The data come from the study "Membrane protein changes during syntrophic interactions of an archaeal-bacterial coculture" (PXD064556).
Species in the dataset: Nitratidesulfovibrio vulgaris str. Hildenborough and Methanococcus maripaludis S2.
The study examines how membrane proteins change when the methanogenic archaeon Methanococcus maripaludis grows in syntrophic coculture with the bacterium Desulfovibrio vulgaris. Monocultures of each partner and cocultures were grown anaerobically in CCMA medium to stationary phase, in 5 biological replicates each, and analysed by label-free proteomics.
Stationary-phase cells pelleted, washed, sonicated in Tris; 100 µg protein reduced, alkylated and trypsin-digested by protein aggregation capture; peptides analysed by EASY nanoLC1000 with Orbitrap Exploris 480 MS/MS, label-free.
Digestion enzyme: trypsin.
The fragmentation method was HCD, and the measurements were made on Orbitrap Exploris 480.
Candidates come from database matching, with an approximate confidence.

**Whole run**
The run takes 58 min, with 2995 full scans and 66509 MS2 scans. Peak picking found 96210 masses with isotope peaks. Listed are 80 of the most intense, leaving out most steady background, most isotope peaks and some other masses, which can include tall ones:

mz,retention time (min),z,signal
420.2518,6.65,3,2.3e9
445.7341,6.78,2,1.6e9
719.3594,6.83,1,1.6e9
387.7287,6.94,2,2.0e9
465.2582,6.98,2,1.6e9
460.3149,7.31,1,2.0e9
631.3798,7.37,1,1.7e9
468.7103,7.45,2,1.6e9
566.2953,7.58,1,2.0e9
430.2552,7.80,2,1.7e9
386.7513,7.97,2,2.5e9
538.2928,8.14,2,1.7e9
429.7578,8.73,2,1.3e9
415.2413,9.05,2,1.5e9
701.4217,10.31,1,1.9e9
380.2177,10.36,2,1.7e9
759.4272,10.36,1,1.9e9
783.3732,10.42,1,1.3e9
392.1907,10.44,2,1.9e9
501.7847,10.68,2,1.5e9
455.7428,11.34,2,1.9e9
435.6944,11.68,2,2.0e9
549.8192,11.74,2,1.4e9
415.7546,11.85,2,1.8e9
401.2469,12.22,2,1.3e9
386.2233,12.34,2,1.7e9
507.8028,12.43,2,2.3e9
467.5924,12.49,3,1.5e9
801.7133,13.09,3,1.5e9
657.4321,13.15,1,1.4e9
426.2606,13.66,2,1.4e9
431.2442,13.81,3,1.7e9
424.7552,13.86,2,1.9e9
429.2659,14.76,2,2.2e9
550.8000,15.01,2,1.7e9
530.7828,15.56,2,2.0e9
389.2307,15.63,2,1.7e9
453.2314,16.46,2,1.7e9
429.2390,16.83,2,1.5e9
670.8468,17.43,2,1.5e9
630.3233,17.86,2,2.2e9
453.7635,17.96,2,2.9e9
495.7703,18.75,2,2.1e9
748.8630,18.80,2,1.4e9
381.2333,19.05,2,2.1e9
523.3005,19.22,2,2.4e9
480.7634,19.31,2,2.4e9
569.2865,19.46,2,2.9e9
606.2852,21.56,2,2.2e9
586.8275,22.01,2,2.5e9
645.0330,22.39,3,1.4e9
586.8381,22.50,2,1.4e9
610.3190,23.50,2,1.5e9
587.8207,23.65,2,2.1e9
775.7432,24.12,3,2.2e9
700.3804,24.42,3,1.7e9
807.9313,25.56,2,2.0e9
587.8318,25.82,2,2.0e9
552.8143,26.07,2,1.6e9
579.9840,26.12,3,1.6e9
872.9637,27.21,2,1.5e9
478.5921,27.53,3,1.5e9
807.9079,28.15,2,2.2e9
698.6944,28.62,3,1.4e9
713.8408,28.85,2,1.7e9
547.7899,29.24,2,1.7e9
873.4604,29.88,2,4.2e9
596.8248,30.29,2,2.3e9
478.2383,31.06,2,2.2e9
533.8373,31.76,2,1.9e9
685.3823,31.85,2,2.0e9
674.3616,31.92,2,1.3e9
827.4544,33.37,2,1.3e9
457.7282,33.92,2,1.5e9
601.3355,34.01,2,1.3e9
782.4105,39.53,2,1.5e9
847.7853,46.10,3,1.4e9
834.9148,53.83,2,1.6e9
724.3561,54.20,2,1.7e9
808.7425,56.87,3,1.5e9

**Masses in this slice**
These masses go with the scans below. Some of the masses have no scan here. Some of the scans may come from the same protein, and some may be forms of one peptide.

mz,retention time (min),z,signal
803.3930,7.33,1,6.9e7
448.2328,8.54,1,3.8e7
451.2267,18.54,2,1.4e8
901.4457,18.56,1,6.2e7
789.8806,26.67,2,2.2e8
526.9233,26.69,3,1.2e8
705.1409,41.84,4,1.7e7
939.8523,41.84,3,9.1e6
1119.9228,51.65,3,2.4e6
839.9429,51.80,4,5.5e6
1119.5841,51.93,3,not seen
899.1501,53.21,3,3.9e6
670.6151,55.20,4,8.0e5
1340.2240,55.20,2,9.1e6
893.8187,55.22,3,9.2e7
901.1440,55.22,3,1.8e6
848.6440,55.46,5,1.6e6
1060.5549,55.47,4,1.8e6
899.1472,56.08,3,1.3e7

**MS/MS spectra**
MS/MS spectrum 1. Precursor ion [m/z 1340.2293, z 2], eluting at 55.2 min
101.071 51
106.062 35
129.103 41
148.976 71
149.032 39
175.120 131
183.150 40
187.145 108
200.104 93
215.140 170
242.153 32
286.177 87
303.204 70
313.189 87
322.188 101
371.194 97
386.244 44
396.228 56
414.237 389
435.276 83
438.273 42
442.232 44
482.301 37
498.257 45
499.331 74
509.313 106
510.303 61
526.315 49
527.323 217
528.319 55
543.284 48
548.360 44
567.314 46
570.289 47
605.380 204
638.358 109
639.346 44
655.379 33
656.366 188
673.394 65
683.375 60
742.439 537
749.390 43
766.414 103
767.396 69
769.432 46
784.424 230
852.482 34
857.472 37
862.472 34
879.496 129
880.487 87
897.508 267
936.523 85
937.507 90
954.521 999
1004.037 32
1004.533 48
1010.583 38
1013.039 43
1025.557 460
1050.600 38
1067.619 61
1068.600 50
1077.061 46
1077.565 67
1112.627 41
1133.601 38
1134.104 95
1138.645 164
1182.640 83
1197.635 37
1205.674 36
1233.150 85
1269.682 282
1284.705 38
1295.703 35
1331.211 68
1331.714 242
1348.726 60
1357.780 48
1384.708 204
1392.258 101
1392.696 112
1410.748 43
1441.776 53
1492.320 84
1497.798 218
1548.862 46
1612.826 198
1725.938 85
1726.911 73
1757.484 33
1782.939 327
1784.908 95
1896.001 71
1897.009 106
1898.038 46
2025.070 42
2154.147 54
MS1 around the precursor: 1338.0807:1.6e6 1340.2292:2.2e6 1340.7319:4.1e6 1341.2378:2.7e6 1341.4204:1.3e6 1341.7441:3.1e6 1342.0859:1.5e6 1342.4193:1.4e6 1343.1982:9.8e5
Explained peaks:
175.120	y1 +R
322.188	y2 +F
435.276	y3 +I
548.360	y4 +L
605.380	y5 +G
742.439	y6 +H
857.472	y7 +D
1025.557	y9 +AP
1138.645	y10 +L
1269.682	y11 +M
1384.708	y12 +D
1497.798	y13 +I
749.390	y13++
1612.826	y14 +D
1782.939	y16 +GL
1896.001	y17 +L
1077.061	y19++ +EQ
1133.601	y20++ +I
1197.635	y21++ +Q
1233.150	y22++ +A
215.140	b2 +TL
286.177	b3 +A
414.237	b4 +Q
527.323	b5 +I
656.366	b6 +E
784.424	b7 +Q
897.508	b8 +L
954.521	b9 +G
1067.619	b10 +L
1182.640	b11 +D
1410.748	b13 +ID
1725.938	b16 +MLA
1004.037	y18-NH3++
396.228	b4-H2O
509.313	b5-H2O
638.358	b6-H2O
639.346	b6-NH3
766.414	b7-H2O
767.396	b7-NH3
879.496	b8-H2O
880.487	b8-NH3
936.523	b9-H2O
937.507	b9-NH3
1050.600	b10-NH3
187.145	a2
386.244	a4
1331.211	p-H2O++
1331.714	p-NH3++
200.104	AQ internal
242.153	QI internal
313.189	LAQ internal
371.194	QIE internal
442.232	AQIE internal
101.071	imm Q
1004.533	y18-NH3++ isotope
1077.565	y19++ isotope
1134.104	y20++ isotope
1897.009	y17 isotope
Proposed peptide: TLAQIEQLGLDIDMLAPDHGLIFR
Certainty: probable, 90%
Alternatives: none close
Protein: Rubredoxin-oxygen oxidoreductase (roO, Q726B7, Nitratidesulfovibrio vulgaris)

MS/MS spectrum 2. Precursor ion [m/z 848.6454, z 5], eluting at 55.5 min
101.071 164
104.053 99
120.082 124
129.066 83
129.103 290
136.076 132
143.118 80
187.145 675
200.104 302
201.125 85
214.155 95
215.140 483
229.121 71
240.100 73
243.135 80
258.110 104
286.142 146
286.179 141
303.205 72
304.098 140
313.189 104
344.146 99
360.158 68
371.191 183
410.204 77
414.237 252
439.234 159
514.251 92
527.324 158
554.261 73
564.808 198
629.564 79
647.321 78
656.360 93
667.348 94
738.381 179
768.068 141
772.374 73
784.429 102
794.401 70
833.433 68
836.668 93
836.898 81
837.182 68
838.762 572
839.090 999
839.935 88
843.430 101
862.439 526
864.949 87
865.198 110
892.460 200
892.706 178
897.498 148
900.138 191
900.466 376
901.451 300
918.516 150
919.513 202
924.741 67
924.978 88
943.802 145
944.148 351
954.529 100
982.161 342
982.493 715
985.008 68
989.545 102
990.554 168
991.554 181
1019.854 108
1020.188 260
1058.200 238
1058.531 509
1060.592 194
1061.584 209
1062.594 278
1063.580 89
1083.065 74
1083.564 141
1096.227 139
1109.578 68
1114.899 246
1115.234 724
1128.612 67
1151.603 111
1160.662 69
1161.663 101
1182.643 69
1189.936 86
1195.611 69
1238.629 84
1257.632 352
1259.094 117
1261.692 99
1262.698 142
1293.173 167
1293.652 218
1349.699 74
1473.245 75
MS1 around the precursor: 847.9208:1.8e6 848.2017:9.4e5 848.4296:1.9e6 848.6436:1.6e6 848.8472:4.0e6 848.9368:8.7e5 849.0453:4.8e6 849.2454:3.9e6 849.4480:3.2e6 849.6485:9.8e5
Relative to scan 1, this peptide measures about 1559.75 Da heavier. The peaks in common include scan 1's b3, b4, b5, b6, b7, b8, b9 and b11.
Explained peaks:
439.234	y3 +TYR
554.261	y4 +D
667.348	y5 +L
738.381	y6 +A
901.451	y7 +Y
1128.612	y9 +VK
564.808	y9++
1083.065	y18++
1151.603	y19++ +H
768.068	y19+++
1257.632	y21++ +PD
838.762	y21+++
1293.173	y22++ +A
862.439	y22+++
1349.699	y23++ +L
900.138	y23+++
943.802	y24+++ +M
982.161	y25+++ +D
1019.854	y26+++ +I
1058.200	y27+++ +D
1114.899	y29+++ +GL
215.140	b2 +TL
286.179	b3 +A
414.237	b4 +Q
527.324	b5 +I
656.360	b6 +E
784.429	b7 +Q
897.498	b8 +L
954.529	b9 +G
1182.643	b11 +LD
187.145	a2
286.142	GLD internal
313.189	LAQ internal
344.146	DID internal
101.071	imm Q
104.053	imm M
120.082	imm F
136.076	imm Y
839.090	y21+++ isotope
900.466	y23+++ isotope
982.493	y25+++ isotope
1020.188	y26+++ isotope
1058.531	y27+++ isotope
1083.564	y18++ isotope
1115.234	y29+++ isotope
Proposed peptide: TLAQIEQLGLDIDMLAPDHGLIFRGYDDVKYALDTYR
Certainty: probable, 90%
Alternatives: none close
Protein: Rubredoxin-oxygen oxidoreductase (roO, Q726B7, Nitratidesulfovibrio vulgaris)

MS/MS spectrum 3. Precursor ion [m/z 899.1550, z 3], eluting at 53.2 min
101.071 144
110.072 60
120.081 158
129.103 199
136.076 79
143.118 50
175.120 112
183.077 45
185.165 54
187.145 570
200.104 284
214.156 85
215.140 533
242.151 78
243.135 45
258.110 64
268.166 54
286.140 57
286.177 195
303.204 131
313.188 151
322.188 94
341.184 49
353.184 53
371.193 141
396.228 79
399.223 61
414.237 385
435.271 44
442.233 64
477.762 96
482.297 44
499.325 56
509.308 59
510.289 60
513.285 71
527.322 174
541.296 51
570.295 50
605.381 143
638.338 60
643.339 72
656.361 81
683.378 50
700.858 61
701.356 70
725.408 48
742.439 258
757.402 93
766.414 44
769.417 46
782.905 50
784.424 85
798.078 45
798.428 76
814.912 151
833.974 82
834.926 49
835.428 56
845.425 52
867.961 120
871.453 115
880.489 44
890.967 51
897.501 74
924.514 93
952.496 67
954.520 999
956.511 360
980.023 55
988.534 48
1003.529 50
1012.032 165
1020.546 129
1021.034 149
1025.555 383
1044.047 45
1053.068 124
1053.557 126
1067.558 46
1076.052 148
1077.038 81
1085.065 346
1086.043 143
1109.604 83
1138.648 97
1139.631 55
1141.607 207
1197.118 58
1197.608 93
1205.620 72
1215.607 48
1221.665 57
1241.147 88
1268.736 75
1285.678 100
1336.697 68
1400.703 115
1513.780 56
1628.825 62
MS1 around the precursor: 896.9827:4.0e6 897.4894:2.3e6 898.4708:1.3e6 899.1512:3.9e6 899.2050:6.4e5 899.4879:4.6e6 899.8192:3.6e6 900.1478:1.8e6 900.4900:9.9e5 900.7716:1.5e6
Relative to scan 1, the neutral mass is about 16.00 Da heavier. Recurring here: that scan's b9, y1, y2, y3, y5, y6, y9 and y10. Shifted by that mass, divided by the ion's charge: scan 1's y11 to 1285.678, y12 to 1400.703, y13 to 1513.780, y13++ to 757.402, y14 to 1628.825.
Explained peaks:
175.120	y1 +R
322.188	y2 +F
435.271	y3 +I
605.381	y5 +GL
742.439	y6 +H
477.762	y8++ +PD
1025.555	y9 +A
513.285	y9++
1138.648	y10 +L
1285.678	y11 +M(ox)
643.339	y11++
1400.703	y12 +D
700.858	y12++
1513.780	y13 +I
757.402	y13++
1628.825	y14 +D
814.912	y14++
871.453	y15++ +L
956.511	y17++ +LG
1020.546	y18++ +Q
1085.065	y19++ +E
1141.607	y20++ +I
1205.620	y21++ +Q
1241.147	y22++ +A
215.140	b2 +TL
286.177	b3 +A
414.237	b4 +Q
527.322	b5 +I
656.361	b6 +E
784.424	b7 +Q
897.501	b8 +L
954.520	b9 +G
725.408	y6-NH3
890.967	y16-H2O++
924.514	y17-CH4SO++
988.534	y18-CH4SO++
1012.032	y18-NH3++
1076.052	y19-H2O++
1109.604	y20-CH4SO++
1197.118	y21-NH3++
268.166	b3-H2O
396.228	b4-H2O
509.308	b5-H2O
510.289	b5-NH3
766.414	b7-H2O
880.489	b8-NH3
187.145	a2
499.325	a5
200.104	AQ internal
214.156	QI-CO internal
242.151	QI internal
243.135	IE internal
258.110	EQ internal
286.140	GLD internal
313.188	LAQ internal
353.184	QIE-H2O internal
371.193	QIE internal
399.223	LGLD internal
442.233	AQIE internal
101.071	imm Q
110.072	imm H
120.081	imm F
701.356	y12++ isotope
Proposed peptide: TLAQIEQLGLDIDM(ox)LAPDHGLIFR
Certainty: probable, 90%
Alternatives: none close
Protein: Rubredoxin-oxygen oxidoreductase (roO, Q726B7, Nitratidesulfovibrio vulgaris)

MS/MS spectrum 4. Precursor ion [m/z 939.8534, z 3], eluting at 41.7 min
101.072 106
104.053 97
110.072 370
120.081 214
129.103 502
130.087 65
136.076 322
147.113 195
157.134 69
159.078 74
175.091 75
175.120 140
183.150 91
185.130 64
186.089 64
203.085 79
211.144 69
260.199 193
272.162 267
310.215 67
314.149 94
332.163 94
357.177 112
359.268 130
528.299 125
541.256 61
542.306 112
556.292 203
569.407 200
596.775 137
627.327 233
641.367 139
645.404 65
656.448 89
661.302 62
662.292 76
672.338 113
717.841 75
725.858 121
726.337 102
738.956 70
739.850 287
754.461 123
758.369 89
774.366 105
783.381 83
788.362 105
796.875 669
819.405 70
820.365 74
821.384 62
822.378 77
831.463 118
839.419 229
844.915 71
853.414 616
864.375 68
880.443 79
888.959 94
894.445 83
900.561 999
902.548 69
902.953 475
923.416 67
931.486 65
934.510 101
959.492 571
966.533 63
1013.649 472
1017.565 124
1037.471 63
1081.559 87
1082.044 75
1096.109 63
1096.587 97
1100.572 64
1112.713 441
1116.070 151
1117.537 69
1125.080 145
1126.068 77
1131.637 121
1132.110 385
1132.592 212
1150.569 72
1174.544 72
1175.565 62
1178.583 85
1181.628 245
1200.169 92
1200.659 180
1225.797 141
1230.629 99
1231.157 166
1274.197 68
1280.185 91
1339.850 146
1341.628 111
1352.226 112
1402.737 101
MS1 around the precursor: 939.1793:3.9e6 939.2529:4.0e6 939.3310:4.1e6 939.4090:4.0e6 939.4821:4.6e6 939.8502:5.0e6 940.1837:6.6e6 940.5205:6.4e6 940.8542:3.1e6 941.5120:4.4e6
Explained peaks:
147.113	y1 +K
260.199	y2 +L
359.268	y3 +V
569.407	y5 +PI
656.448	y6 +S
900.561	y8 +PF
1013.649	y9 +L
1112.713	y10 +V
1225.797	y11 +I
1339.850	y12 +N
738.956	y13++ +H
966.533	y16++ +EYY
1096.109	y18++ +MK
1131.637	y19++ +A
1200.169	y20++ +H
159.078	b2 +SA
272.162	b3 +L
556.292	b5 +FH
627.327	b6 +A
758.369	b7 +M
1178.583	b10 +KEY
1341.628	b11 +Y
739.850	b12++ +H
796.875	b13++ +N
853.414	b14++ +I
902.953	b15++ +V
959.492	b16++ +L
1081.559	b18++ +PF
1125.080	b19++ +S
129.103	y1-H2O
130.087	y1-NH3
788.362	b13-NH3++
844.915	b14-NH3++
894.445	b15-NH3++
1116.070	b19-H2O++
528.299	a5
157.134	AL-CO internal
175.091	AM-CO internal
183.150	LP-CO internal
185.130	AL internal
203.085	AM internal
211.144	LP internal
310.215	VLP internal
332.163	PFS internal
641.367	PFSPIV internal
104.053	imm M
110.072	imm H
120.081	imm F
136.076	imm Y
Proposed peptide: SALFHAMKEYYHNIVLPFSPIVLK
Certainty: confident, 99%
Alternatives: none close
Protein: Rubredoxin-oxygen oxidoreductase (roO, Q726B7, Nitratidesulfovibrio vulgaris)

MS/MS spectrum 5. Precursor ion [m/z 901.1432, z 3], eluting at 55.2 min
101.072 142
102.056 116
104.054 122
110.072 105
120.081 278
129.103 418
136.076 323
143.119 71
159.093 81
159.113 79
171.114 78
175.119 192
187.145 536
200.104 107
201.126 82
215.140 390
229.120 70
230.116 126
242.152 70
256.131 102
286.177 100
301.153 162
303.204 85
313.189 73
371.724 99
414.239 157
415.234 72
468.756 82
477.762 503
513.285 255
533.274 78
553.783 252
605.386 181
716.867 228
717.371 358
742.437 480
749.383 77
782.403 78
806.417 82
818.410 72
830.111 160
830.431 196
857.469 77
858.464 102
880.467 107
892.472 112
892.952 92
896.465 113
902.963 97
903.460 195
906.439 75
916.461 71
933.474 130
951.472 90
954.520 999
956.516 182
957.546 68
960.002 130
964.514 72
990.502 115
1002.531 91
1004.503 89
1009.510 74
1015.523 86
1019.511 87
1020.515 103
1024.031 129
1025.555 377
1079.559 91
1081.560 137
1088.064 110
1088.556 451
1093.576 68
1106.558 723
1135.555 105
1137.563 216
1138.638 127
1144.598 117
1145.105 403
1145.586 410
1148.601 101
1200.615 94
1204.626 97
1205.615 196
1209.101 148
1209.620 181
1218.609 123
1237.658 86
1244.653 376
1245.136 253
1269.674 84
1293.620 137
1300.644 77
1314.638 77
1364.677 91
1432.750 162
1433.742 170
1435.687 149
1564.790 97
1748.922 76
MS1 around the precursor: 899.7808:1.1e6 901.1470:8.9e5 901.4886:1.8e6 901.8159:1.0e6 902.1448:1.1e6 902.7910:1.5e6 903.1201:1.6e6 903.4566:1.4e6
Relative to scan 1, the neutral mass is about 21.96 Da heavier. The peaks in common include that scan's b9, y1, y5, y6, y7, y9, y10 and y11. Moved by the same mass, divided by the ion's charge: that scan's b11 to 1204.626, y19++ to 1088.064, y20++ to 1144.598.
Explained peaks:
175.119	y1 +R
605.386	y5
742.437	y6 +H
371.724	y6++
857.469	y7 +D
477.762	y8++ +P
1025.555	y9 +A
513.285	y9++
1138.638	y10 +L
1269.674	y11 +M
902.963	y16++
1088.064	y19++ +EQL
1144.598	y20++ +I
215.140	b2 +TL
286.177	b3 +A
414.239	b4 +Q
954.520	b9
1204.626	b11 +LD(na)
1432.750	b13 +ID
468.756	y8-H2O++
1079.559	y19-NH3++
880.467	b8-NH3
187.145	a2
313.189	LAQ internal
101.072	imm Q
102.056	imm E
104.054	imm M
110.072	imm H
120.081	imm F
903.460	y16++ isotope
1433.742	b13 isotope
Proposed peptide: TLAQIEQLGLDIDMLAPDHGLIFR with a sodium ion in place of a proton (+21.982 Da) (unlocalised)
Certainty: probable, 90%
Alternatives: none close
Protein: Rubredoxin-oxygen oxidoreductase (roO, Q726B7, Nitratidesulfovibrio vulgaris)

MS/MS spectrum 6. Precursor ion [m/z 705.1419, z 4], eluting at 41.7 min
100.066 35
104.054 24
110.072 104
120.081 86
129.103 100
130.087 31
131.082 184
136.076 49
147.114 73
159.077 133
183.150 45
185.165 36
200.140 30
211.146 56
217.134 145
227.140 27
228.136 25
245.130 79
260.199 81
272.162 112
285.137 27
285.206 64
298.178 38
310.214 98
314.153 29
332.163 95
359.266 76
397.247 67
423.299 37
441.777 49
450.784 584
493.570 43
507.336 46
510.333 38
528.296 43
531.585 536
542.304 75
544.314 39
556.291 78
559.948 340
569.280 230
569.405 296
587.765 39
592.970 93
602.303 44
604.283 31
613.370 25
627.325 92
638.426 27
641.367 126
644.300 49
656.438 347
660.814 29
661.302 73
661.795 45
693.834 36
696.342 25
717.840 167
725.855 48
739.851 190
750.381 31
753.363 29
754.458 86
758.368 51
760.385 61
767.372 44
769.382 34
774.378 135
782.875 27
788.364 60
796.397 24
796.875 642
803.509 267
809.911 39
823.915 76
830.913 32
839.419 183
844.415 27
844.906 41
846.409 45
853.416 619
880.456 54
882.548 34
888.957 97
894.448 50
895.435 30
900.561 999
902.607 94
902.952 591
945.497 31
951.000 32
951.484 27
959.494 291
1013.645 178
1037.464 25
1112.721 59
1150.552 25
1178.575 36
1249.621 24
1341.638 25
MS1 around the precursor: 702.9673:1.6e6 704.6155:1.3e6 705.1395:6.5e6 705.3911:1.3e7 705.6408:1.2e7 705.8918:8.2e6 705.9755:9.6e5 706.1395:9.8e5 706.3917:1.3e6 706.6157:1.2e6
The same neutral mass as scan 4, in a different charge state and at about the same time. Shared peaks include scan 4's y1, y2, y3, y5, y6, y8, y9 and y10.
Explained peaks:
147.114	y1 +K
260.199	y2 +L
359.266	y3 +V
569.405	y5 +PI
285.206	y5++
656.438	y6 +S
803.509	y7 +F
900.561	y8 +P
450.784	y8++
1013.645	y9 +L
1112.721	y10 +V
159.077	b2 +SA
272.162	b3 +L
556.291	b5 +FH
627.325	b6 +A
758.368	b7 +M
1178.575	b10 +KEY
1341.638	b11 +Y
739.851	b12++ +H
493.570	b12+++
796.875	b13++ +N
531.585	b13+++
853.416	b14++ +I
569.280	b14+++
902.952	b15++ +V
602.303	b15+++
959.494	b16++ +L
750.381	b19+++ +PFS
129.103	y1-H2O
130.087	y1-NH3
638.426	y6-H2O
882.548	y8-H2O
441.777	y8-H2O++
788.364	b13-NH3++
844.415	b14-H2O++
844.906	b14-NH3++
131.082	a2
528.296	a5
183.150	LP-CO internal
200.140	NI-CO internal
211.146	LP internal
217.134	PF-CO internal
228.136	NI internal
245.130	PF internal
285.137	FH internal
298.178	SPI internal
310.214	VLP internal
314.153	PFS-H2O internal
332.163	PFS internal
397.247	SPIV internal
423.299	IVLP internal
542.304	PFSPI internal
641.367	PFSPIV internal
104.054	imm M
110.072	imm H
120.081	imm F
136.076	imm Y
Proposed peptide: SALFHAMKEYYHNIVLPFSPIVLK
Certainty: confident, 99%
Alternatives: none close
Protein: Rubredoxin-oxygen oxidoreductase (roO, Q726B7, Nitratidesulfovibrio vulgaris)

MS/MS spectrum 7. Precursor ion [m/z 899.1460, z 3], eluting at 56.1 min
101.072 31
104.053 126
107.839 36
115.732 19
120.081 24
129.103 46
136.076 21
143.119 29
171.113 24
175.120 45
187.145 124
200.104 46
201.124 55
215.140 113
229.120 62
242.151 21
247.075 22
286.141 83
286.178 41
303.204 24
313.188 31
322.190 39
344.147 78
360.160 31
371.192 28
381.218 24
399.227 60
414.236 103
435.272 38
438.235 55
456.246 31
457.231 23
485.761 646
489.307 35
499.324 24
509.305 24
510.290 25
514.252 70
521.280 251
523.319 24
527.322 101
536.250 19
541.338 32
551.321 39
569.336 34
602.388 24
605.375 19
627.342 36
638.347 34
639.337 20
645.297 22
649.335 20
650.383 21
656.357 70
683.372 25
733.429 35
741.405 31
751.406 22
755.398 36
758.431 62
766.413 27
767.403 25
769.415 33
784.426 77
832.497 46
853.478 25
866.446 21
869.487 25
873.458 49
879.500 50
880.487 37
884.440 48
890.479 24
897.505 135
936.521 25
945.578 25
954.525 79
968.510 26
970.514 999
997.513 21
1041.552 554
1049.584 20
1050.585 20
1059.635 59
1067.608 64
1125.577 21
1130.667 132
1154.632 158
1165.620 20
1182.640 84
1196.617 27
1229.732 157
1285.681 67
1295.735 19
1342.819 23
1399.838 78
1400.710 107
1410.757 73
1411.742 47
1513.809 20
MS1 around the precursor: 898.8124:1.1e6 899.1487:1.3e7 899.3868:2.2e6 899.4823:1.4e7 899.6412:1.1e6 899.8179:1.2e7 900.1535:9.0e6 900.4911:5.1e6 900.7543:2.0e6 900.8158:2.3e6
Same precursor as scan 3, but 3 min later. A modification may sit on another residue here, which would move the fragments between the two sites. Recurring here: scan 3's b9, y1, y2, y3, y5, y11, y12 and y13.
Explained peaks:
175.120	y1 +R
322.190	y2 +F
435.272	y3 +I
605.375	y5 +GL
758.431	y6 +H(ox)
873.458	y7 +D
970.514	y8 +P
485.761	y8++
1041.552	y9 +A
521.280	y9++
1154.632	y10 +L
1285.681	y11 +M
1400.710	y12 +D
1513.809	y13 +I
215.140	b2 +TL
286.178	b3 +A
414.236	b4 +Q
527.322	b5 +I
656.357	b6 +E
784.426	b7 +Q
897.505	b8 +L
954.525	b9 +G
1067.608	b10 +L
1182.640	b11 +D
1295.735	b12 +I
1410.757	b13 +D
741.405	y6-NH3
1196.617	y21-H2O++
509.305	b5-H2O
510.290	b5-NH3
638.347	b6-H2O
639.337	b6-NH3
766.413	b7-H2O
767.403	b7-NH3
879.500	b8-H2O
880.487	b8-NH3
936.521	b9-H2O
1050.585	b10-NH3
1165.620	b11-NH3
187.145	a2
499.324	a5
143.119	LG-CO internal
171.113	LG internal
200.104	AQ internal
201.124	LD-CO internal
229.120	LD internal
242.151	QI internal
247.075	DM internal
286.141	GLD internal
313.188	LAQ internal
344.147	DID internal
360.160	IDM internal
371.192	QIE internal
399.227	LGLD internal
457.231	LDID internal
536.250	PDH(ox)GL internal
649.335	PDH(ox)GLI internal
101.072	imm Q
104.053	imm M
120.081	imm F
Proposed peptide: TLAQIEQLGLDIDMLAPDH(ox)GLIFR
Certainty: confident, 99%
Alternatives: none close
Protein: Rubredoxin-oxygen oxidoreductase (roO, Q726B7, Nitratidesulfovibrio vulgaris)

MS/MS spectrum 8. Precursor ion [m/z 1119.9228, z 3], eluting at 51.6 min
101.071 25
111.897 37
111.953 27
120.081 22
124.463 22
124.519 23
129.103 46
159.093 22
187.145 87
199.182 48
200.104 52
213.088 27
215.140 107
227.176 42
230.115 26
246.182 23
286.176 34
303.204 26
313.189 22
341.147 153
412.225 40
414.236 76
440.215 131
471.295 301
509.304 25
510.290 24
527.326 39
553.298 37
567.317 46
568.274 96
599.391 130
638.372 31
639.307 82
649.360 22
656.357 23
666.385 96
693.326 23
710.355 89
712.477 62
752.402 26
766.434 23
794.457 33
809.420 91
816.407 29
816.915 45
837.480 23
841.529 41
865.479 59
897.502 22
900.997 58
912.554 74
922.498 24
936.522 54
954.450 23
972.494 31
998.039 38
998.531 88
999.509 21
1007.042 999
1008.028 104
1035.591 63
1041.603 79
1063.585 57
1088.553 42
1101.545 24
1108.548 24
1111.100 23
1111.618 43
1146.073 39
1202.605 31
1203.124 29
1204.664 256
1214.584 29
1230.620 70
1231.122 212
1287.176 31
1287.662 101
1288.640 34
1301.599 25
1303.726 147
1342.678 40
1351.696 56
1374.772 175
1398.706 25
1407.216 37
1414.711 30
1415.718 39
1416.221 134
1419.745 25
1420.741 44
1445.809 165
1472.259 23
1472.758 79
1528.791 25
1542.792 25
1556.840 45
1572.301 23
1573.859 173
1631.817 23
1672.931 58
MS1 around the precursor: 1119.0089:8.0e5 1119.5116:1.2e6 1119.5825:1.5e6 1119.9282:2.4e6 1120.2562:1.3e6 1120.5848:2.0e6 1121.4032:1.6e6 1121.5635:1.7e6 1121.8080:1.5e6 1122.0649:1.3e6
Explained peaks:
246.182	y2 +VK
639.307	y5 +YDD
999.509	y8 +FRG
1419.745	y12
1631.817	y14 +PD
816.407	y14++
1230.620	y22++
1287.176	y23++ +L
1415.718	y25++ +EQ
1472.259	y26++ +I
215.140	b2 +TL
286.176	b3 +A
414.236	b4 +Q
527.326	b5 +I
656.357	b6 +E
897.502	b8 +QL
129.103	y1-H2O
1342.678	y24-NH3++
1407.216	y25-NH3++
509.304	b5-H2O
510.290	b5-NH3
936.522	b9-H2O
187.145	a2
101.071	imm Q
120.081	imm F
816.915	y14++ isotope
1231.122	y22++ isotope
1416.221	y25++ isotope
1420.741	y12 isotope
1472.758	y26++ isotope
Proposed peptide: TLAQIEQLGLDIDMLAPDHGLIFRGYDDVK as its M+1 isotope
Certainty: probable, 90%
Alternatives: none close
Protein: Rubredoxin-oxygen oxidoreductase (roO, Q726B7, Nitratidesulfovibrio vulgaris)

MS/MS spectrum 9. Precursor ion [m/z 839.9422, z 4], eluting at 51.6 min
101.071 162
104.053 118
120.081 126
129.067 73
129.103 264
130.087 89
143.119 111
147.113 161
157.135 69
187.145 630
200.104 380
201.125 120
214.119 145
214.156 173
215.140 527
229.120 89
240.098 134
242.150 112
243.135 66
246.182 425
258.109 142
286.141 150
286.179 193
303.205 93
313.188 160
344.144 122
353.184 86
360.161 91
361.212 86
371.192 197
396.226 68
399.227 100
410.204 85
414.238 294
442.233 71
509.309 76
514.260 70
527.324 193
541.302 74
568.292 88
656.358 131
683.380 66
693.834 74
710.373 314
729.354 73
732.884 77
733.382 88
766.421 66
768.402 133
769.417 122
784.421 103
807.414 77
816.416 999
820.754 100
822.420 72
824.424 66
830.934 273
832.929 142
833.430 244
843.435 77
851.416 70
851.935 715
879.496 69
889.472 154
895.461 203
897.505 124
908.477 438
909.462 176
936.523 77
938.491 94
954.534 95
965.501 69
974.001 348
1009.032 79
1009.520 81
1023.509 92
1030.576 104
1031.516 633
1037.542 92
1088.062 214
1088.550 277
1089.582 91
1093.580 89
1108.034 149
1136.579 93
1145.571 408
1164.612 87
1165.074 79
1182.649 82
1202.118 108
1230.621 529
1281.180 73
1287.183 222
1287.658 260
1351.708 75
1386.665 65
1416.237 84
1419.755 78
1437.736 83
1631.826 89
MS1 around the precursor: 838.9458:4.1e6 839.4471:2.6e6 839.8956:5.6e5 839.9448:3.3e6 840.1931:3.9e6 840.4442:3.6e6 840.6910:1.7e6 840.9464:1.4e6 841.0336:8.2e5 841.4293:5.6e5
Compared with scan 1, this peptide measures about 677.30 Da heavier. Recurring here: that scan's b3, b4, b5, b6, b7, b8, b9 and b11. Moved by the same mass, divided by the ion's charge: that scan's y6 to 1419.755 (y12 here), y13++ to 1088.062 (y19++ here).
Explained peaks:
147.113	y1 +K
246.182	y2 +V
361.212	y3 +D
1419.755	y12
710.373	y12++
1631.826	y14 +PD
816.416	y14++
851.935	y15++ +A
568.292	y15+++
908.477	y16++ +L
974.001	y17++ +M
1031.516	y18++ +D
1088.062	y19++ +I
1145.571	y20++ +D
1202.118	y21++ +L
1230.621	y22++ +G
820.754	y22+++
1287.183	y23++ +L
215.140	b2 +TL
286.179	b3 +A
414.238	b4 +Q
527.324	b5 +I
656.358	b6 +E
784.421	b7 +Q
897.505	b8 +L
954.534	b9 +G
1182.649	b11 +LD
129.103	y1-H2O
130.087	y1-NH3
807.414	y14-H2O++
843.435	y15-NH3++
965.501	y17-NH3++
1136.579	y20-H2O++
396.226	b4-H2O
509.309	b5-H2O
766.421	b7-H2O
879.496	b8-H2O
936.523	b9-H2O
1164.612	b11-H2O
187.145	a2
200.104	AQ internal
201.125	LD-CO internal
214.156	QI-CO internal
229.120	LD internal
240.098	EQ-H2O internal
242.150	QI internal
243.135	IE internal
258.109	EQ internal
286.141	GLD internal
313.188	LAQ internal
353.184	QIE-H2O internal
360.161	IDM internal
371.192	QIE internal
399.227	LGLD internal
442.233	AQIE internal
101.071	imm Q
104.053	imm M
120.081	imm F
Proposed peptide: TLAQIEQLGLDIDMLAPDHGLIFRGYDDVK
Certainty: confident, 99%
Alternatives: none close
Protein: Rubredoxin-oxygen oxidoreductase (roO, Q726B7, Nitratidesulfovibrio vulgaris)

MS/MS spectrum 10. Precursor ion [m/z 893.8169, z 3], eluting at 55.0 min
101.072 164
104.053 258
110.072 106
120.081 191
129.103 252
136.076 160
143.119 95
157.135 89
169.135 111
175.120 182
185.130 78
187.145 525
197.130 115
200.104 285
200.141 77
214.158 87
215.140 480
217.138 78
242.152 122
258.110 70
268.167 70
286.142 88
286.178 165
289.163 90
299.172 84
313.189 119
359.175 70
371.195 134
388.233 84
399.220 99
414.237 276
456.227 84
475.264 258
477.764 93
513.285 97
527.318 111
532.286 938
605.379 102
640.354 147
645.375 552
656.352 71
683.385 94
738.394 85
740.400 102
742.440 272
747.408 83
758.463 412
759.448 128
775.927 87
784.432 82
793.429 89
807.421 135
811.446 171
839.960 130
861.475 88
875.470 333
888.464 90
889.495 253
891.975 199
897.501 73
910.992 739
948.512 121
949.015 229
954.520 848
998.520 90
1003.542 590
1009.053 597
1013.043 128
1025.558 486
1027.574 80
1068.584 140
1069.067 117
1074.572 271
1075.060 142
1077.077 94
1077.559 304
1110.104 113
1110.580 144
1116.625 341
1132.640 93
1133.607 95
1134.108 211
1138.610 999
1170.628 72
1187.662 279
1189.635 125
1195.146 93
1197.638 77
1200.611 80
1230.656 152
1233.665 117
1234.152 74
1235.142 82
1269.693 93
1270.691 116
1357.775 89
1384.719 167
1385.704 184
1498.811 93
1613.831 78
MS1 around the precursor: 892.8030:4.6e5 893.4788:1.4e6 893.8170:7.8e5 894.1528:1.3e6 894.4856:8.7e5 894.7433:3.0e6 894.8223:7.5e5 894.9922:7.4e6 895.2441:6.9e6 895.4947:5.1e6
Same neutral mass as scan 1, at another charge and at about the same time. The peaks in common include scan 1's y5, y6, y9, y11, y12, y19++, y20++ and y21++.
Explained peaks:
175.120	y1 +R
605.379	y5
742.440	y6 +H
477.764	y8++ +PD
1025.558	y9 +A
513.285	y9++
1269.693	y11 +ML
1384.719	y12 +D
891.975	y16++
948.512	y17++ +L
1077.077	y19++ +EQ
1133.607	y20++ +I
1197.638	y21++ +Q
215.140	b2 +TL
286.178	b3 +A
414.237	b4 +Q
527.318	b5 +I
784.432	b7 +EQ
897.501	b8 +L
954.520	b9 +G
740.400	y13-H2O++
1003.542	y18-H2O++
197.130	b2-H2O
268.167	b3-H2O
1170.628	b22-H2O++
187.145	a2
286.142	GLD internal
299.172	QLG internal
313.189	LAQ internal
371.195	QIE internal
101.072	imm Q
104.053	imm M
110.072	imm H
120.081	imm F
949.015	y17++ isotope
1134.108	y20++ isotope
1270.691	y11 isotope
Proposed peptide: TLAQIEQLGLDIDMLAPDHGLIFR
Certainty: confident, 99%
Alternatives: none close
Protein: Rubredoxin-oxygen oxidoreductase (roO, Q726B7, Nitratidesulfovibrio vulgaris)
Likely interfering peptide: AKHPLVIVGSEFSQGAGAAPVMAGIALNMLLGSVNR (4+, m/z 894.74): b2 200.141, y2 289.163, y3 388.233, y4 475.264, y5 532.286, y6 645.375, y8 889.495, y10 1116.625, y11 1187.662, y13 1357.775

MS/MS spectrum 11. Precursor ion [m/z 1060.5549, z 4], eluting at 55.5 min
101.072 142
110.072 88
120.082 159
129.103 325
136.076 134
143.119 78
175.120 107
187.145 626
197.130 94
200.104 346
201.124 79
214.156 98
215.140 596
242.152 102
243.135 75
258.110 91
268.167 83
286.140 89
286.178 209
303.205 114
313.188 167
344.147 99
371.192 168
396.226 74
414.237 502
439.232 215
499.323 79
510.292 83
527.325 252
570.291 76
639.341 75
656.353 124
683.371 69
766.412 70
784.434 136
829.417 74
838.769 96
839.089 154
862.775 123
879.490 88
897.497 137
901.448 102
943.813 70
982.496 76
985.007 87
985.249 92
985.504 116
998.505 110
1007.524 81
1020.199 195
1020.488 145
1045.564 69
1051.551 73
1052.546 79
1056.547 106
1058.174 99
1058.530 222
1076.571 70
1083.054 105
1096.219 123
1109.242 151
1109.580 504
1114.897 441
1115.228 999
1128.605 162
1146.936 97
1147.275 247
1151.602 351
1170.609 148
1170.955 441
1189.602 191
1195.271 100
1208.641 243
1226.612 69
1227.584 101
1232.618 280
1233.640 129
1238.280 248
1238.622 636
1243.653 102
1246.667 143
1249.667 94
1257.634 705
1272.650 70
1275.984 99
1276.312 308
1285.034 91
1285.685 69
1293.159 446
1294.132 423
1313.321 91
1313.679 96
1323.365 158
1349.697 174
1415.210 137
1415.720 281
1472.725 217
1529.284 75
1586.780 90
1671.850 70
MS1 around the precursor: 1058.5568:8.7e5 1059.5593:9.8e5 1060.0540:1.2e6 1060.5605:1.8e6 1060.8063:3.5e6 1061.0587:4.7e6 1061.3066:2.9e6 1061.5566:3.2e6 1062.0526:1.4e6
Same neutral mass as scan 2, at another charge and at about the same time. Recurring here: scan 2's y18++, y19++, y21++, y21+++, y22++, y23++, y24+++ and y29+++.
Explained peaks:
175.120	y1 +R
439.232	y3 +TY
901.448	y7
1128.605	y9 +VK
1243.653	y10 +D
1083.054	y18++
1151.602	y19++ +H
1257.634	y21++ +PD
838.769	y21+++
1293.159	y22++ +A
1349.697	y23++ +L
1415.210	y24++ +M
943.813	y24+++
1472.725	y25++ +D
1529.284	y26++ +I
1586.780	y27++ +D
1058.174	y27+++
1671.850	y29++ +GL
1114.897	y29+++
1195.271	y31+++ +QL
1238.280	y32+++ +E
1275.984	y33+++ +I
215.140	b2 +TL
286.178	b3 +A
414.237	b4 +Q
527.325	b5 +I
656.353	b6 +E
784.434	b7 +Q
897.497	b8 +L
1226.612	y10-NH3
1045.564	y17-H2O++
197.130	b2-H2O
268.167	b3-H2O
396.226	b4-H2O
510.292	b5-NH3
639.341	b6-NH3
766.412	b7-H2O
879.490	b8-H2O
1170.609	b22-H2O++
187.145	a2
499.323	a5
200.104	AQ internal
214.156	QI-CO internal
242.152	QI internal
243.135	IE internal
258.110	EQ internal
286.140	GLD internal
313.188	LAQ internal
344.147	DID internal
371.192	QIE internal
101.072	imm Q
110.072	imm H
120.082	imm F
136.076	imm Y
1115.228	y29+++ isotope
1238.622	y32+++ isotope
1276.312	y33+++ isotope
1415.720	y24++ isotope
Proposed peptide: TLAQIEQLGLDIDMLAPDHGLIFRGYDDVKYALDTYR
Certainty: probable, 90%
Alternatives: none close
Protein: Rubredoxin-oxygen oxidoreductase (roO, Q726B7, Nitratidesulfovibrio vulgaris)

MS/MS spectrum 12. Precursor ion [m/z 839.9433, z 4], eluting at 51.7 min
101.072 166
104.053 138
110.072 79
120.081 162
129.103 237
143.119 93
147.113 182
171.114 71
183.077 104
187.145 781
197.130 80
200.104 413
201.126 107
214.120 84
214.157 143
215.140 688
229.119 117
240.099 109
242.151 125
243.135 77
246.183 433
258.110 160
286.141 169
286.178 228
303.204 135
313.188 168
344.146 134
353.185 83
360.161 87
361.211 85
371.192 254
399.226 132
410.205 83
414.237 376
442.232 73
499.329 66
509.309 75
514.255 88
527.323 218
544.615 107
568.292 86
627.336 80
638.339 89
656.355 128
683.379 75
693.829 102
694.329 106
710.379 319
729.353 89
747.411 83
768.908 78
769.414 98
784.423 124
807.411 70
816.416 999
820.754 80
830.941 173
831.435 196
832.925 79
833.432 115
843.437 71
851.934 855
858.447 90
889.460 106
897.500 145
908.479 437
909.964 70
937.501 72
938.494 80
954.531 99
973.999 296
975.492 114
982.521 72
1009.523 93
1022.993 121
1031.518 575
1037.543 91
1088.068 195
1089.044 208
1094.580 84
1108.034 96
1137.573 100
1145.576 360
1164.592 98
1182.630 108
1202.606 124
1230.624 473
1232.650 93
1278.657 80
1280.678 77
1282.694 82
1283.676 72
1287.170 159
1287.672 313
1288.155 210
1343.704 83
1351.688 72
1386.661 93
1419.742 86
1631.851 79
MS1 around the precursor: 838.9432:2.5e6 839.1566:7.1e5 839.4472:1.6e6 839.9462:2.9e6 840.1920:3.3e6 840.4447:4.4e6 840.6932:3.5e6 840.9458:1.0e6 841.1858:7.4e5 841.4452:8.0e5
Same precursor as scan 9 and at about the same time. Shared peaks include that scan's y16++, y17++, y18++, y19++, y20++, y22++, y22+++ and y23++.
Explained peaks:
147.113	y1 +K
246.183	y2 +V
361.211	y3 +D
1282.694	y11
1419.742	y12 +H
710.379	y12++
816.416	y14++ +PD
544.615	y14+++
851.934	y15++ +A
568.292	y15+++
908.479	y16++ +L
973.999	y17++ +M
1031.518	y18++ +D
1088.068	y19++ +I
1145.576	y20++ +D
1230.624	y22++ +GL
820.754	y22+++
1287.170	y23++ +L
858.447	y23+++
215.140	b2 +TL
286.178	b3 +A
414.237	b4 +Q
527.323	b5 +I
784.423	b7 +EQ
897.500	b8 +L
954.531	b9 +G
1182.630	b11 +LD
129.103	y1-H2O
1094.580	y9-H2O
807.411	y14-H2O++
1022.993	y18-NH3++
1278.657	y23-NH3++
197.130	b2-H2O
509.309	b5-H2O
937.501	b9-NH3
187.145	a2
499.329	a5
143.119	LG-CO internal
171.114	LG internal
200.104	AQ internal
201.126	LD-CO internal
214.157	QI-CO internal
229.119	LD internal
240.099	EQ-H2O internal
242.151	QI internal
243.135	IE internal
258.110	EQ internal
286.141	GLD internal
313.188	LAQ internal
344.146	DID internal
353.185	QIE-H2O internal
360.161	IDM internal
371.192	QIE internal
399.226	LGLD internal
442.232	AQIE internal
101.072	imm Q
104.053	imm M
110.072	imm H
120.081	imm F
1287.672	y23++ isotope
Proposed peptide: TLAQIEQLGLDIDMLAPDHGLIFRGYDDVK
Certainty: confident, 99%
Alternatives: none close
Protein: Rubredoxin-oxygen oxidoreductase (roO, Q726B7, Nitratidesulfovibrio vulgaris)

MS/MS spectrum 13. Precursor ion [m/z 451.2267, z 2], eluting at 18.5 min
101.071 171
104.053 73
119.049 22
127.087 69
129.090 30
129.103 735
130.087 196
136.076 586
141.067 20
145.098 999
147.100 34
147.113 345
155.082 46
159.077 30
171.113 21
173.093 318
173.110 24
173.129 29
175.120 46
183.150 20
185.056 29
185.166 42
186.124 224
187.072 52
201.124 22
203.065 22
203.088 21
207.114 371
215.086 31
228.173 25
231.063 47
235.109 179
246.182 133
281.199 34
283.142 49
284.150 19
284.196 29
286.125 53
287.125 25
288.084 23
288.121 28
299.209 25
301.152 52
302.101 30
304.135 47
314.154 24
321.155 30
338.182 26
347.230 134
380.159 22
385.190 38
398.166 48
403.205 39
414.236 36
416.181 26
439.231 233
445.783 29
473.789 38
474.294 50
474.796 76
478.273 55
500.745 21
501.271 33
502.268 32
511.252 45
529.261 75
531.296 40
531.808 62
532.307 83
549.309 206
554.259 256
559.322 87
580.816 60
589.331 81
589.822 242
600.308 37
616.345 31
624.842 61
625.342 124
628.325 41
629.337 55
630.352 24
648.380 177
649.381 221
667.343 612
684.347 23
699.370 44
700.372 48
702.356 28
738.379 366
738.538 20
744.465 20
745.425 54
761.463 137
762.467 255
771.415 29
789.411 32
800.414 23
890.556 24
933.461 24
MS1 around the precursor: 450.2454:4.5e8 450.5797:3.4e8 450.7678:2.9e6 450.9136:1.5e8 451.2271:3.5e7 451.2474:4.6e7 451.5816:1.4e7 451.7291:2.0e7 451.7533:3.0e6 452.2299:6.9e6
Compared with scan 2, this peptide measures about 3337.75 Da lighter. Recurring here: scan 2's y3, y4, y5 and y6.
Explained peaks:
175.120	y1 +R
338.182	y2 +Y
439.231	y3 +T
554.259	y4 +D
667.343	y5 +L
738.379	y6 +A
235.109	b2 +YA
321.155	y2-NH3
207.114	a2
136.076	imm Y
Proposed peptide: YALDTYR
Certainty: confident, 99%
Alternatives: none close
Protein: Rubredoxin-oxygen oxidoreductase (roO, Q726B7, Nitratidesulfovibrio vulgaris)
Likely interfering peptide: TADDGKLVAMTVK (3+, m/z 450.24): y1 147.113, b2 173.093, y2 246.182, b3 288.121, y3 347.230, y4 478.273, y5 549.309, y6 648.380, y7 761.463, b8 800.414

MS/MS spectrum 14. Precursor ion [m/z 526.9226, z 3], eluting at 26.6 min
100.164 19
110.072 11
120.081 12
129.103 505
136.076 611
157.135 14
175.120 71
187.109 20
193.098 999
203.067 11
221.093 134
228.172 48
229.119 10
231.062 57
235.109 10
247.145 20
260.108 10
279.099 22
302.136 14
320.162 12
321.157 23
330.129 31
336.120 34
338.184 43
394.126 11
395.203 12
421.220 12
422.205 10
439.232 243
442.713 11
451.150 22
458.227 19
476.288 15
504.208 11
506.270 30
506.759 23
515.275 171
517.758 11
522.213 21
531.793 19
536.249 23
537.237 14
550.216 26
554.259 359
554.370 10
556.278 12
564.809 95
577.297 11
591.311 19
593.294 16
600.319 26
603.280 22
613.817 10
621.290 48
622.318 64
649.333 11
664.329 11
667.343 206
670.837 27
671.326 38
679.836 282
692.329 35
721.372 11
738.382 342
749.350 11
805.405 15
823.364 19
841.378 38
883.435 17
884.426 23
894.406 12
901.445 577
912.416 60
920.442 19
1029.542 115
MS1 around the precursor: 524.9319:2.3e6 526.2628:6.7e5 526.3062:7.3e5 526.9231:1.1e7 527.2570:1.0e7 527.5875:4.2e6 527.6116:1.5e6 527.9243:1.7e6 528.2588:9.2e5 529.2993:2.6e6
Against scan 13, this peptide measures about 677.31 Da heavier. Shared peaks include scan 13's y1, y2, y3, y4, y5 and y6. Shifted by that mass: scan 13's b2 to 912.416 (b8 here).
Explained peaks:
175.120	y1 +R
338.184	y2 +Y
439.232	y3 +T
554.259	y4 +D
667.343	y5 +L
738.382	y6 +A
901.445	y7 +Y
1029.542	y8 +K
515.275	y8++
564.809	y9++ +V
622.318	y10++ +D
679.836	y11++ +D
221.093	b2 +GY
336.120	b3 +D
451.150	b4 +D
550.216	b5 +V
841.378	b7 +KY
912.416	b8 +A
621.290	b11++ +LDT
321.157	y2-NH3
421.220	y3-H2O
422.205	y3-NH3
536.249	y4-H2O
537.237	y4-NH3
649.333	y5-H2O
883.435	y7-H2O
884.426	y7-NH3
442.713	y7-NH3++
506.270	y8-H2O++
506.759	y8-NH3++
670.837	y11-H2O++
671.326	y11-NH3++
823.364	b7-H2O
894.406	b8-H2O
193.098	a2
203.067	DD-CO internal
228.172	VK internal
229.119	LD internal
231.062	DD internal
235.109	YA internal
279.099	YD internal
330.129	DDV internal
394.126	YDD internal
458.227	DDVK internal
476.288	KYAL internal
136.076	imm Y
Proposed peptide: GYDDVKYALDTYR
Certainty: confident, 99%
Alternatives: none close
Protein: Rubredoxin-oxygen oxidoreductase (roO, Q726B7, Nitratidesulfovibrio vulgaris)

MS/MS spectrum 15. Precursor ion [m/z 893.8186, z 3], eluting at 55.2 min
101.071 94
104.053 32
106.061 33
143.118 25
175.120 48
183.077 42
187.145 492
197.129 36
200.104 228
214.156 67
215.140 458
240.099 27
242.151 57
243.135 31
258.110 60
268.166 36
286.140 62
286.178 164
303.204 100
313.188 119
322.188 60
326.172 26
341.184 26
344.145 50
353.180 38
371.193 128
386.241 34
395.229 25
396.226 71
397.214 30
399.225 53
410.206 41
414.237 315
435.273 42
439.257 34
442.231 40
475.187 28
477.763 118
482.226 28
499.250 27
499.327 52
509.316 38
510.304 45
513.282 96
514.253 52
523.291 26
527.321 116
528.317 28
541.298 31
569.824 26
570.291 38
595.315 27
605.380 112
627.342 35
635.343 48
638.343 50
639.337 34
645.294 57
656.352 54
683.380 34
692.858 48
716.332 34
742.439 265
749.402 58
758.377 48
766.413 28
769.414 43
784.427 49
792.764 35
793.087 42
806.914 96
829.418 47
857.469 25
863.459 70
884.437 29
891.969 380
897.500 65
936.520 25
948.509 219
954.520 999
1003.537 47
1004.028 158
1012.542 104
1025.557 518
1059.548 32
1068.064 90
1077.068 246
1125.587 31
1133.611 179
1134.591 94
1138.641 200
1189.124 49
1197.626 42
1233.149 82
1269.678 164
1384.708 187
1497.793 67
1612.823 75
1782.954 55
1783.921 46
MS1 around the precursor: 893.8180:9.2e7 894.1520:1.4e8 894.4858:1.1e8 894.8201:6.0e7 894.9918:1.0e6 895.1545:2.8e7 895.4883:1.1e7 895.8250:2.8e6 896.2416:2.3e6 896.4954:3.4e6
The same precursor as scan 10 and at about the same time. The peaks in common include that scan's y9++, y11, y12, y16++, y17++, y19++, y20++ and y21++.
Explained peaks:
175.120	y1 +R
322.188	y2 +F
435.273	y3 +I
605.380	y5 +GL
742.439	y6 +H
857.469	y7 +D
477.763	y8++ +P
1025.557	y9 +A
513.282	y9++
1138.641	y10 +L
569.824	y10++
1269.678	y11 +M
635.343	y11++
1384.708	y12 +D
692.858	y12++
1497.793	y13 +I
749.402	y13++
1612.823	y14 +D
806.914	y14++
863.459	y15++ +L
891.969	y16++ +G
948.509	y17++ +L
1012.542	y18++ +Q
1077.068	y19++ +E
1133.611	y20++ +I
1197.626	y21++ +Q
1233.149	y22++ +A
215.140	b2 +TL
286.178	b3 +A
414.237	b4 +Q
527.321	b5 +I
784.427	b7 +EQ
897.500	b8 +L
954.520	b9 +G
1003.537	y18-H2O++
1004.028	y18-NH3++
1068.064	y19-H2O++
1189.124	y21-NH3++
197.129	b2-H2O
268.166	b3-H2O
396.226	b4-H2O
397.214	b4-NH3
509.316	b5-H2O
639.337	b6-NH3
766.413	b7-H2O
936.520	b9-H2O
187.145	a2
386.241	a4
499.327	a5
200.104	AQ internal
214.156	QI-CO internal
240.099	EQ-H2O internal
242.151	QI internal
243.135	IE internal
258.110	EQ internal
286.140	GLD internal
313.188	LAQ internal
344.145	DID internal
353.180	QIE-H2O internal
371.193	QIE internal
399.225	LGLD internal
442.231	AQIE internal
475.187	DIDM internal
499.250	QIEQ internal
101.071	imm Q
104.053	imm M
Proposed peptide: TLAQIEQLGLDIDMLAPDHGLIFR
Certainty: confident, 99%
Alternatives: none close
Protein: Rubredoxin-oxygen oxidoreductase (roO, Q726B7, Nitratidesulfovibrio vulgaris)

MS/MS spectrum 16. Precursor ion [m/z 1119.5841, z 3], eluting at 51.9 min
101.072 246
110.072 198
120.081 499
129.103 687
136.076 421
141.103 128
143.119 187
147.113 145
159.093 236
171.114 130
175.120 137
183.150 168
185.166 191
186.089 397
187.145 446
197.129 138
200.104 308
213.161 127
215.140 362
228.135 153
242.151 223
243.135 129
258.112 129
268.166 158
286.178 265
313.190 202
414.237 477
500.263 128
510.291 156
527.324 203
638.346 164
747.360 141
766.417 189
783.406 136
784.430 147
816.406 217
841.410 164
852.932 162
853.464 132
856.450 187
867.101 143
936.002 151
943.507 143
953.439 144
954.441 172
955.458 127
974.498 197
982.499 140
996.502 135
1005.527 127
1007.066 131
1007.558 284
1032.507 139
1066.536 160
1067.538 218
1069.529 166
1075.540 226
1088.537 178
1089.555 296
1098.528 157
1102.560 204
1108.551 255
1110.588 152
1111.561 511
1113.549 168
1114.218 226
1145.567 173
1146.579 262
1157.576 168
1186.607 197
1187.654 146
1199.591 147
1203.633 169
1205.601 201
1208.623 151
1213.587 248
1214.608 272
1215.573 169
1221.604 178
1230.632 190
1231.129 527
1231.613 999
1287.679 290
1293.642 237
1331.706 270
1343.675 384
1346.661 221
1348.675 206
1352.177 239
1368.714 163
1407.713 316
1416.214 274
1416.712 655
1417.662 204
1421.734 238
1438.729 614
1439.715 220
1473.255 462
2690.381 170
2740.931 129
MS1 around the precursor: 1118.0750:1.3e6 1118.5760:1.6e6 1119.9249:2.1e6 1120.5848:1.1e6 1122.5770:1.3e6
Same neutral mass as scan 9, in a different charge state and at about the same time. Shared peaks include that scan's b3, b4, b5, b7, y1, y14++, y20++ and y22++.
Explained peaks:
147.113	y1 +K
816.406	y14++
1145.567	y20++
1230.632	y22++ +GL
215.140	b2 +TL
286.178	b3 +A
414.237	b4 +Q
527.324	b5 +I
784.430	b7 +EQ
1066.536	b20++
129.103	y1-H2O
1208.623	y10-NH3
1221.604	y22-H2O++
197.129	b2-H2O
268.166	b3-H2O
510.291	b5-NH3
638.346	b6-H2O
766.417	b7-H2O
187.145	a2
313.190	LAQ internal
101.072	imm Q
110.072	imm H
120.081	imm F
136.076	imm Y
1231.129	y22++ isotope
Proposed peptide: TLAQIEQLGLDIDMLAPDHGLIFRGYDDVK
Certainty: probable, 90%
Alternatives: none close
Protein: Rubredoxin-oxygen oxidoreductase (roO, Q726B7, Nitratidesulfovibrio vulgaris)

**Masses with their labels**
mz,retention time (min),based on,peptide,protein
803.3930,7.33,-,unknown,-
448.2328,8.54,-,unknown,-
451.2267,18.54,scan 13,YALDTYR,roO
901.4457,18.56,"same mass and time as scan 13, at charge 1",YALDTYR,roO
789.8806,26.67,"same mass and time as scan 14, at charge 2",GYDDVKYALDTYR,roO
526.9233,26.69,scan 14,GYDDVKYALDTYR,roO
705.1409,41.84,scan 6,SALFHAMKEYYHNIVLPFSPIVLK,roO
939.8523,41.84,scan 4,SALFHAMKEYYHNIVLPFSPIVLK,roO
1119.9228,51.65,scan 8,TLAQIEQLGLDIDMLAPDHGLIFRGYDDVK as its M+1 isotope,roO
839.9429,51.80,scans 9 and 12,TLAQIEQLGLDIDMLAPDHGLIFRGYDDVK,roO
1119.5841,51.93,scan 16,TLAQIEQLGLDIDMLAPDHGLIFRGYDDVK,roO
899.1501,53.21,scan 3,TLAQIEQLGLDIDM(ox)LAPDHGLIFR,roO
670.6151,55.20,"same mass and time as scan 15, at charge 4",TLAQIEQLGLDIDMLAPDHGLIFR,roO
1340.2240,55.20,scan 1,TLAQIEQLGLDIDMLAPDHGLIFR,roO
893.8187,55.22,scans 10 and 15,TLAQIEQLGLDIDMLAPDHGLIFR,roO
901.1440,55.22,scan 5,"TLAQIEQLGLDIDMLAPDHGLIFR, carrying a sodium ion in place of a proton (+21.982 Da) at an undetermined site",roO
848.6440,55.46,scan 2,TLAQIEQLGLDIDMLAPDHGLIFRGYDDVKYALDTYR,roO
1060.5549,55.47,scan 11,TLAQIEQLGLDIDMLAPDHGLIFRGYDDVKYALDTYR,roO
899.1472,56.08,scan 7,TLAQIEQLGLDIDMLAPDH(ox)GLIFR,roO

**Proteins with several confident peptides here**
- Scans 1, 2, 3, 4, 5, 6, 7, 8, 9, 10, 11, 12, 13, 14, 15 and 16: 6 peptides of Rubredoxin-oxygen oxidoreductase (roO, Q726B7, Nitratidesulfovibrio vulgaris). These scans cover residues 184-244 of its 402 residues.